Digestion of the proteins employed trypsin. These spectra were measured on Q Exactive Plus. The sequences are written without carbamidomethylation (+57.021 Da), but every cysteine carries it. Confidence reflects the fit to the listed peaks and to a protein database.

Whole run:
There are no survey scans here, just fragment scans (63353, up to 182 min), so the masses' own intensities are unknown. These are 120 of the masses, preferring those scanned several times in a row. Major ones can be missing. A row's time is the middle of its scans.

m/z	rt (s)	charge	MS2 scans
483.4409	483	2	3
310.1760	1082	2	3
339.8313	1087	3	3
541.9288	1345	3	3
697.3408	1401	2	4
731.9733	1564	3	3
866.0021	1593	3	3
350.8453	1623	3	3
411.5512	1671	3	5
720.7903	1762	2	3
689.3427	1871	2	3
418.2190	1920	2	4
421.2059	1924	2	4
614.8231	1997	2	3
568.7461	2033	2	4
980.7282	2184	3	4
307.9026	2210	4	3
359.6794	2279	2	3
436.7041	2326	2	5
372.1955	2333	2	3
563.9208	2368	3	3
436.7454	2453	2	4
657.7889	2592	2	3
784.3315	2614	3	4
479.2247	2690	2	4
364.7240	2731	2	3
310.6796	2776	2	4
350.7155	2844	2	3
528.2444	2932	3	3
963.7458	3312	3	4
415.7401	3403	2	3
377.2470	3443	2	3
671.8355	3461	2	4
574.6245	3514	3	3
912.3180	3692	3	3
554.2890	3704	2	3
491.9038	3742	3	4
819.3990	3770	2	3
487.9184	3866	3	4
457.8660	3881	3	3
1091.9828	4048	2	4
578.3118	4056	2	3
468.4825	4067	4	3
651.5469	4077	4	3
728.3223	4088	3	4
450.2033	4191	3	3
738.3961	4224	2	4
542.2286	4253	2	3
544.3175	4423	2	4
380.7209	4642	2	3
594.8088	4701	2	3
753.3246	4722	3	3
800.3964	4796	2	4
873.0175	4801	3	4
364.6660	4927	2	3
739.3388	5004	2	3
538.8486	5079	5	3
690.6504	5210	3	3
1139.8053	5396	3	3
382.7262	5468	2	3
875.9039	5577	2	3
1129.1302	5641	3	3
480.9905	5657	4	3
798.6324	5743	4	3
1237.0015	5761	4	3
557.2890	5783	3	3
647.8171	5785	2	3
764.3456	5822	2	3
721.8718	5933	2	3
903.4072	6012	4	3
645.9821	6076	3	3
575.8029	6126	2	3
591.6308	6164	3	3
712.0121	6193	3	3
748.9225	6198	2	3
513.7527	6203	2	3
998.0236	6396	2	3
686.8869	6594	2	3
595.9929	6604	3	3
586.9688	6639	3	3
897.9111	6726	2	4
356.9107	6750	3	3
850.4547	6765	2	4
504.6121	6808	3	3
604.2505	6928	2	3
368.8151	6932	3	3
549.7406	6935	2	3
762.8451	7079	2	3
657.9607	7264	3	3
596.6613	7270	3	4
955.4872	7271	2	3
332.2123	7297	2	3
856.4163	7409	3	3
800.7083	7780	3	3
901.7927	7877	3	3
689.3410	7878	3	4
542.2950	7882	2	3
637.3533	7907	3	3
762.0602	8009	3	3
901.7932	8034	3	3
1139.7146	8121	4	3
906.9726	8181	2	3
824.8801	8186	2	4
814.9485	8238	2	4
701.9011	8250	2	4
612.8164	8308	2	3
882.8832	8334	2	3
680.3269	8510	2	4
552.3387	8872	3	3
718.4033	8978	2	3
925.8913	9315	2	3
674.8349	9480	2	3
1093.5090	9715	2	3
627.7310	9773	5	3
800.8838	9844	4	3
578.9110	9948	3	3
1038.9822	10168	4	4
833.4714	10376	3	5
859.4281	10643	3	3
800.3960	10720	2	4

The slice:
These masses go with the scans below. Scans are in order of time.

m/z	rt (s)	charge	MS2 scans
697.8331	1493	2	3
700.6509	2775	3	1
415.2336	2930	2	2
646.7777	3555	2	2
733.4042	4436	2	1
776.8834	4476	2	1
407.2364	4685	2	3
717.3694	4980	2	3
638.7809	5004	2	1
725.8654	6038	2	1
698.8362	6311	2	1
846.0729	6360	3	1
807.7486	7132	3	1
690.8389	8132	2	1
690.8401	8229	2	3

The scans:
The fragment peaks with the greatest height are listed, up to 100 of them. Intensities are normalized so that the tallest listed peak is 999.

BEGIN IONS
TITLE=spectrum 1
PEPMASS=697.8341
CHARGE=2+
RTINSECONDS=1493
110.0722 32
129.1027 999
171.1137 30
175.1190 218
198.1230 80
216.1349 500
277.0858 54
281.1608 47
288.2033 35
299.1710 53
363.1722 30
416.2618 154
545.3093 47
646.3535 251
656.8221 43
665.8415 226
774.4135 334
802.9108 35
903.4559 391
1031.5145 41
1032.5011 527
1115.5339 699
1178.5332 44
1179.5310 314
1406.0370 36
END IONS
Labelled peaks: y1 +R = 175.1190, y9 = 1032.5011, y10 +M(ox) = 1179.5310, b2 +KS = 216.1349, b3 +M(ox) = 363.1722, y10-CH4SO = 1115.5339, b2-H2O = 198.1230, b3-CH4SO = 299.1710
Interpretation: KSM(ox)DQELDSAVR
Probability correct: 35%

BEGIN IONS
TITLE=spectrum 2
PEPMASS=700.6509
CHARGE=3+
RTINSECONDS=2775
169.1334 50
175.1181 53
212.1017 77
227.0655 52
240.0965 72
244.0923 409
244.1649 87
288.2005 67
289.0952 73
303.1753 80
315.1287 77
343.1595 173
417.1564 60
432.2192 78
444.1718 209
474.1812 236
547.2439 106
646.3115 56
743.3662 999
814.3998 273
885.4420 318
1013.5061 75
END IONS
Labelled peaks: y1 +R = 175.1181, y3 +AG = 303.1753, y4 +E = 432.2192, y5 +D = 547.2439, y6 +V = 646.3115, y7 +P = 743.3662, y8 +A = 814.3998, y9 +A = 885.4420, y10 +Q = 1013.5061, b2 +DQ = 244.0923, b3 +A = 315.1287, b4 +E = 444.1718, b2-NH3 = 227.0655, internal CQ = 289.0952, internal CQQ = 417.1564
Interpretation: DQAEVCQQQQAAPVDEAGR
Probability correct: 99%

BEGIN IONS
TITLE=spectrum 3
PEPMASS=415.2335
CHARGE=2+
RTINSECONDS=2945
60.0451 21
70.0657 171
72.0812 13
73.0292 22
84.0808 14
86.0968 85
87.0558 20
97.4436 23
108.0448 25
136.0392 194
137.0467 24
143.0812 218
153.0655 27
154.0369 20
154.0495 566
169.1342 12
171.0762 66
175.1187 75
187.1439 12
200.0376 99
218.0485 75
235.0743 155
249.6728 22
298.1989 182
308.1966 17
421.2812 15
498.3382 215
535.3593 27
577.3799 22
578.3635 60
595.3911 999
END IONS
Labelled peaks: y1 +R = 175.1187, y4 +LPL = 498.3382, y4(2+) = 249.6728, y5 +P = 595.3911, y5(2+) = 298.1989, b2 +M(ox)S = 235.0743, y5-NH3 = 578.3635, b2-CH4SO = 171.0762, internal PLP = 308.1966, internal PLPL = 421.2812, Imm-S = 60.0451, Imm-P = 70.0657, Imm-L/I = 86.0968
Interpretation: M(ox)SPLPLR
Probability correct: 90%

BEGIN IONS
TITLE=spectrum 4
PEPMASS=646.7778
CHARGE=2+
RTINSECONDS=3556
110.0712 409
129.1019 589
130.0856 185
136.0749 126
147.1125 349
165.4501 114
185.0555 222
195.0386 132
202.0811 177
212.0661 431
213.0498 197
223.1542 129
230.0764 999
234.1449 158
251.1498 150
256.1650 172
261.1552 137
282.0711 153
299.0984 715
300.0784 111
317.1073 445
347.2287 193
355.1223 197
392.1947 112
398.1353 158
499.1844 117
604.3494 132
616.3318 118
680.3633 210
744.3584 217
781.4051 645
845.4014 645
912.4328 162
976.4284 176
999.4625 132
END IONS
Labelled peaks: y1 +K = 147.1125, y2 +S = 234.1449, y3 +L = 347.2287, y6 +SYM(ox) = 744.3584, y7 +T = 845.4014, b2 +DN = 230.0764, b3 +S = 317.1073, y1-H2O = 129.1019, y1-NH3 = 130.0856, y6-CH4SO = 680.3633, y7-CH4SO = 781.4051, b2-H2O = 212.0661, b2-NH3 = 213.0498, b3-H2O = 299.0984, b3-NH3 = 300.0784, a2 = 202.0811, internal SYM(ox) = 398.1353, internal TSYM(ox) = 499.1844, Imm-Y = 136.0749
Interpretation: DNSMTSYM(ox)LSK
Probability correct: 99%

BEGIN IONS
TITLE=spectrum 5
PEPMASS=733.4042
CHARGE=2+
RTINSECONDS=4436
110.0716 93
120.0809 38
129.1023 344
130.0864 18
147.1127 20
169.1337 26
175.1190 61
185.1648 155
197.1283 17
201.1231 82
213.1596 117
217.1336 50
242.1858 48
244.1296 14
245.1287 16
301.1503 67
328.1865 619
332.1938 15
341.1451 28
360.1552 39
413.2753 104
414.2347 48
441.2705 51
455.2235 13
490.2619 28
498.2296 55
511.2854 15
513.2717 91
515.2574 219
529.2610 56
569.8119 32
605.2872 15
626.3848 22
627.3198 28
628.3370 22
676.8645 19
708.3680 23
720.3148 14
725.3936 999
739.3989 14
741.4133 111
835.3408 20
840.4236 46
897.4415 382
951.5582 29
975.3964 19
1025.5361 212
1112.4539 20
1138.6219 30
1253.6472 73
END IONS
Labelled peaks: y1 +R = 175.1190, y4 +PNE = 515.2574, y5 +I = 628.3370, y6 +P = 725.3936, y7 +D = 840.4236, y8 +G = 897.4415, y9 +K = 1025.5361, y9(2+) = 513.2717, y10 +I = 1138.6219, y10(2+) = 569.8119, y11 +D = 1253.6472, y12(2+) +V = 676.8645, b2 +LV = 213.1596, b3 +D = 328.1865, b4 +I = 441.2705, b6 +KG = 626.3848, b7 +D = 741.4133, b9 +PI = 951.5582, y4-NH3 = 498.2296, y6-NH3 = 708.3680, a2 = 185.1648, a4 = 413.2753, internal IK = 242.1858, internal KGD = 301.1503, internal PNE = 341.1451, internal DIKG = 414.2347
Interpretation: LVDIKGDPIPNER
Probability correct: 99%

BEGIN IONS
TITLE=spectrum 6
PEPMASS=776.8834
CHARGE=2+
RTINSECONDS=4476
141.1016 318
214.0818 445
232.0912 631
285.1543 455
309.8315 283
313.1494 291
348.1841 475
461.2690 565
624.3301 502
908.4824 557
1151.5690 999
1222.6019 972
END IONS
Labelled peaks: y3 +NSK = 348.1841, y4 +L = 461.2690, y5 +Y = 624.3301, y8 +ANV = 908.4824, y10 +NE = 1151.5690, y11 +A = 1222.6019, b3 +SGS = 232.0912, b3-H2O = 214.0818, b4-H2O = 313.1494, internal VAN = 285.1543
Interpretation: SGSVANEANVYLNSK
Probability correct: 99%

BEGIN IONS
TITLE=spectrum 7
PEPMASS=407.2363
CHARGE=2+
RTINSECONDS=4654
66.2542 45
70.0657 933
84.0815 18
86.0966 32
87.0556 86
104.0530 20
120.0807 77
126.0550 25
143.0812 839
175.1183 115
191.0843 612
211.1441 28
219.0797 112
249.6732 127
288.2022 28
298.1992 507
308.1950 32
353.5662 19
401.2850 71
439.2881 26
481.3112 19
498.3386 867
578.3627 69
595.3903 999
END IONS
Relative to scan 3, this peptide measures about 15.99 Da lighter. Shared peaks include scan 3's y1, y4, y4(2+), y5 and y5(2+). Moved by the same mass: scan 3's b2 to 219.0797.
Labelled peaks: y1 +R = 175.1183, y2 +L = 288.2022, y4 +LP = 498.3386, y4(2+) = 249.6732, y5 +P = 595.3903, y5(2+) = 298.1992, b2 +MS = 219.0797, y4-NH3 = 481.3112, y5-NH3 = 578.3627, a2 = 191.0843, internal PL = 211.1441, internal PLP = 308.1950, Imm-P = 70.0657, Imm-L/I = 86.0966, Imm-M = 104.0530
Interpretation: MSPLPLR
Probability correct: 75%
Also possible: MSPPLLR, probability 15%
The peaks leave doubt about the order of one residue pair.

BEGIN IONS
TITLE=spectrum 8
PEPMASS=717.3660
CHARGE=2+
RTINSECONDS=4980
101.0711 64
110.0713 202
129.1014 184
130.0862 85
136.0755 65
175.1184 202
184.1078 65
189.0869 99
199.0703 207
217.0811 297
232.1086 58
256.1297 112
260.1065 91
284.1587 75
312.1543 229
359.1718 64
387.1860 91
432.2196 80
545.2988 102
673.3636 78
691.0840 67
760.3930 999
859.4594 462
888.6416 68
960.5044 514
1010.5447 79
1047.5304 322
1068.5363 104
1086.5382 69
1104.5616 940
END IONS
Labelled peaks: y1 +R = 175.1184, y3 +QE = 432.2196, y4 +L = 545.2988, y5 +Q = 673.3636, y6 +S = 760.3930, y7 +V = 859.4594, y8 +T = 960.5044, y9 +S = 1047.5304, y10 +G = 1104.5616, b2 +DT = 217.0811, b4 +LG = 387.1860, b2-H2O = 199.0703, b3-H2O = 312.1543, a2 = 189.0869, Imm-Q = 101.0711
Interpretation: DTLGSTVSQLQER
Probability correct: 99%

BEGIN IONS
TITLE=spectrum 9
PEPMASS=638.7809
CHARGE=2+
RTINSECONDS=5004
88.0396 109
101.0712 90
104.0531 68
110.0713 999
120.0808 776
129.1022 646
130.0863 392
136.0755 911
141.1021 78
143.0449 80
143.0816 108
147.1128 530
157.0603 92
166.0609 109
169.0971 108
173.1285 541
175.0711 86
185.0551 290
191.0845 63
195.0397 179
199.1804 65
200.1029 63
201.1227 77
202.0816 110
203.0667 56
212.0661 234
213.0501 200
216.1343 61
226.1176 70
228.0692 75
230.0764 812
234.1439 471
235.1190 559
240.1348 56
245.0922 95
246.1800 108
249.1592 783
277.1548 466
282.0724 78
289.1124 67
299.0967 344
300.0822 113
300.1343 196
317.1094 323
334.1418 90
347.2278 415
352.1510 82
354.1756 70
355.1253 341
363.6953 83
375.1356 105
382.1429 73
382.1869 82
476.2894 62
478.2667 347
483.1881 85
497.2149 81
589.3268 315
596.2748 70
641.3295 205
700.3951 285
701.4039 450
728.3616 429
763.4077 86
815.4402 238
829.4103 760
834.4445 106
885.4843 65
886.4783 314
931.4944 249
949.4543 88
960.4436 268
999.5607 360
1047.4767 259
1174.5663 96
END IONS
Compared with scan 4, the neutral mass is about 15.99 Da lighter. The peaks in common include scan 4's b2, b3, y1, y2 and y3. Shifted by that mass: scan 4's y6 to 728.3616, y7 to 829.4103.
Labelled peaks: y1 +K = 147.1128, y2 +S = 234.1439, y3 +L = 347.2278, y4 +M = 478.2667, y5 +Y = 641.3295, y6 +S = 728.3616, y7 +T = 829.4103, y8 +M = 960.4436, y9 +S = 1047.4767, b2 +DN = 230.0764, b3 +S = 317.1094, y1-H2O = 129.1022, y1-NH3 = 130.0863, y2-H2O = 216.1343, b2-H2O = 212.0661, b2-NH3 = 213.0501, b3-H2O = 299.0967, b3-NH3 = 300.0822, a1 = 88.0396, a2 = 202.0816, a3 = 289.1124, internal LS-CO = 173.1285, internal LS = 201.1227, internal TSY = 352.1510, internal SYM = 382.1429, internal MTSY = 483.1881, Imm-M = 104.0531, Imm-Y = 136.0755
Interpretation: DNSMTSYMLSK
Probability correct: 99%

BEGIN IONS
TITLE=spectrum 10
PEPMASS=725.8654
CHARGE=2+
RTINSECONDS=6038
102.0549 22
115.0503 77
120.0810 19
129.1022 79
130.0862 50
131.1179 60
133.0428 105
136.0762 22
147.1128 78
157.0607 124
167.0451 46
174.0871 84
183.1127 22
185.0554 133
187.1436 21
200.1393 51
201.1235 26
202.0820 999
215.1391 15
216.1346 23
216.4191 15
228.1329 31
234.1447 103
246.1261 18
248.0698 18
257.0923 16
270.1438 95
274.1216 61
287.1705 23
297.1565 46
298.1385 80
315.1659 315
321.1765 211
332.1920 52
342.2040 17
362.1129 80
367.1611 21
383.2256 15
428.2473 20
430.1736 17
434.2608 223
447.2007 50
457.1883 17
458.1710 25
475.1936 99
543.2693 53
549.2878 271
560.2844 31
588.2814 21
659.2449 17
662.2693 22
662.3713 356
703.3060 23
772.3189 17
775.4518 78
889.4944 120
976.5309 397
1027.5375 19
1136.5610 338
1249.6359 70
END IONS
Labelled peaks: y1 +K = 147.1128, y2 +S = 234.1447, y3 +S = 321.1765, y4 +L = 434.2608, y5 +D = 549.2878, y6 +I = 662.3713, y7 +I = 775.4518, y8 +N = 889.4944, y9 +S = 976.5309, y10 +C = 1136.5610, y11 +L = 1249.6359, b2 +SN = 202.0820, b3 +L = 315.1659, b4 +C = 475.1936, y1-H2O = 129.1022, y1-NH3 = 130.0862, y2-H2O = 216.1346, b2-NH3 = 185.0554, b3-H2O = 297.1565, b3-NH3 = 298.1385, b4-H2O = 457.1883, b4-NH3 = 458.1710, b6-NH3 = 659.2449, a2 = 174.0871, a3 = 287.1705, a4 = 447.2007, internal LS-H2O = 183.1127, internal NL-CO = 200.1393, internal LS = 201.1235, internal NL = 228.1329, internal LC-CO = 246.1261, internal CS = 248.0698, internal LC = 274.1216, internal IID = 342.2040, internal CSN = 362.1129, internal SNII = 428.2473, Imm-C(cam) = 133.0428
Interpretation: SNLCSNIIDLSSK
Probability correct: 99%

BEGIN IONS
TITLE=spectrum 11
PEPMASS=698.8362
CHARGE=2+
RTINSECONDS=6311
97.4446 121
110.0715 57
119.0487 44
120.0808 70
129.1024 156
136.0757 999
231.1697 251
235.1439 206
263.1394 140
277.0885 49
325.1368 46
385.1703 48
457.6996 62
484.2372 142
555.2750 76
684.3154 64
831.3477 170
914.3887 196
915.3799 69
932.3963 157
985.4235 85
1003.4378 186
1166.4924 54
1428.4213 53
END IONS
Labelled peaks: y2 +VL = 231.1697, b6 = 555.2750, b7 +E = 684.3154, b8 +M(ox) = 831.3477, b9 +T = 932.3963, b10 +A = 1003.4378, b11 +Y = 1166.4924, b9-H2O = 914.3887, b10-H2O = 985.4235, internal YV-CO = 235.1439, internal YV = 263.1394, internal PSAE = 385.1703, internal PSAEV = 484.2372, Imm-Y = 136.0757
Interpretation: APSAEVEM(ox)TAYVL
Probability correct: 85%
Also possible: APSAEVEM(ox)TAYVI, probability 15%
The sequence fits with Ile and with Leu.

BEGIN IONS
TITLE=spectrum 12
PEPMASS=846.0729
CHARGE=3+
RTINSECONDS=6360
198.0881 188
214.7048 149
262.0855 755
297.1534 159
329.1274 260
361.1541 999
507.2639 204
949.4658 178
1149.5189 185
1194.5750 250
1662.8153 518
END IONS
Labelled peaks: y4 = 507.2639, y10 = 1194.5750, y14 = 1662.8153, b2 +M(ox)N = 262.0855, b3 +V = 361.1541, b2-CH4SO = 198.0881, b3-CH4SO = 297.1534, internal PAC = 329.1274
Interpretation: M(ox)NVAPACLPQKDWAESTLMTQK with an M+1 precursor
Probability correct: 60%

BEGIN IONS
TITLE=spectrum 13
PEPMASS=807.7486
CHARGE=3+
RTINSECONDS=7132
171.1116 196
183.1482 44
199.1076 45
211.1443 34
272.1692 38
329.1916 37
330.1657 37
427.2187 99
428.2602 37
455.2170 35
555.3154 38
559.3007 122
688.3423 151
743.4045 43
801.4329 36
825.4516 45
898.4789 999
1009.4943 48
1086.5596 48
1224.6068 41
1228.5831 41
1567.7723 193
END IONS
Labelled peaks: y2 +PR = 272.1692, y3 +G = 329.1916, y4 +V = 428.2602, y5 +M = 559.3007, y6 +E = 688.3423, y7 +L = 801.4329, y8 +P = 898.4789, y14 = 1567.7723, b2 +GL = 171.1116, internal PL-CO = 183.1482, internal PT = 199.1076, internal PL = 211.1443, internal TID = 330.1657, internal PTID = 427.2187, internal PTIDK = 555.3154
Interpretation: GLEPTIDKPLEDSQPLEMVGPR
Probability correct: 90%

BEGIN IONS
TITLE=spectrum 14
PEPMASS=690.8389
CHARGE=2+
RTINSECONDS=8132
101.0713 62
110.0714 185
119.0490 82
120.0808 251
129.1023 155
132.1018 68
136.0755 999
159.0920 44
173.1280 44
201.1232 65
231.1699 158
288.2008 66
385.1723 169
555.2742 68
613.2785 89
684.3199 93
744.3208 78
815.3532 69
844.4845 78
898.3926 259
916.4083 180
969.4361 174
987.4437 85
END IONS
Compared with scan 11, the neutral mass is about 15.99 Da lighter. The peaks in common include that scan's b6, b7 and y2. Shifted by that mass: that scan's b8 to 815.3532, b9 to 916.4083, b10 to 987.4437.
Labelled peaks: y1 +L = 132.1018, y2 +V = 231.1699, b6 = 555.2742, b7 +E = 684.3199, b8 +M = 815.3532, b9 +T = 916.4083, b10 +A = 987.4437, b9-H2O = 898.3926, b10-H2O = 969.4361, internal PSAE = 385.1723, internal PSAEVE = 613.2785, Imm-Y = 136.0755
Interpretation: APSAEVEMTAYVL
Probability correct: 85%
Also possible: APSAEVEMTAYVI, probability 15%
The sequence fits with Ile and with Leu.

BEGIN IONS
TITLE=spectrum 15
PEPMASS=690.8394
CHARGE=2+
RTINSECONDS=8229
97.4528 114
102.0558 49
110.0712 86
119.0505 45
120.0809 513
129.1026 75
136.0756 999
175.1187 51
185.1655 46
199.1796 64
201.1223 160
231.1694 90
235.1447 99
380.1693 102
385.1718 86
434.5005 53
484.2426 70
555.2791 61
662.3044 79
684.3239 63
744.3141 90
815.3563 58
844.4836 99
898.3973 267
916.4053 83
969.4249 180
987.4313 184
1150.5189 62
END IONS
Same precursor as scan 14, but 2 min later. Shared peaks include scan 14's b6, b7, b8, b9, b10 and y2.
Labelled peaks: y2 +VL = 231.1694, b6 = 555.2791, b7 +E = 684.3239, b8 +M = 815.3563, b9 +T = 916.4053, b10 +A = 987.4313, b11 +Y = 1150.5189, b9-H2O = 898.3973, b10-H2O = 969.4249, internal PSAE = 385.1718, Imm-E = 102.0558, Imm-Y = 136.0756
Interpretation: APSAEVEMTAYVL
Probability correct: 85%
Also possible: APSAEVEMTAYVI, probability 15%
The sequence fits with Ile and with Leu.

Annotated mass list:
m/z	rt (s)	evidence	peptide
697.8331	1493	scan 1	KSM(ox)DQELDSAVR (only a guess)
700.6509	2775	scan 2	DQAEVCQQQQAAPVDEAGR
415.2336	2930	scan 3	M(ox)SPLPLR
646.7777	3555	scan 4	DNSMTSYM(ox)LSK
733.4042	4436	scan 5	LVDIKGDPIPNER
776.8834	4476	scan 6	SGSVANEANVYLNSK
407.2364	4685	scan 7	MSPLPLR (uncertain)
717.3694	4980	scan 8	DTLGSTVSQLQER
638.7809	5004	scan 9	DNSMTSYMLSK
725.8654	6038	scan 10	SNLCSNIIDLSSK
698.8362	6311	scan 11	APSAEVEM(ox)TAYVL
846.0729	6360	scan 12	M(ox)NVAPACLPQKDWAESTLMTQK with an M+1 precursor (uncertain)
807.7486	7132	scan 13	GLEPTIDKPLEDSQPLEMVGPR
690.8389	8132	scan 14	APSAEVEMTAYVL
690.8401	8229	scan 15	APSAEVEMTAYVL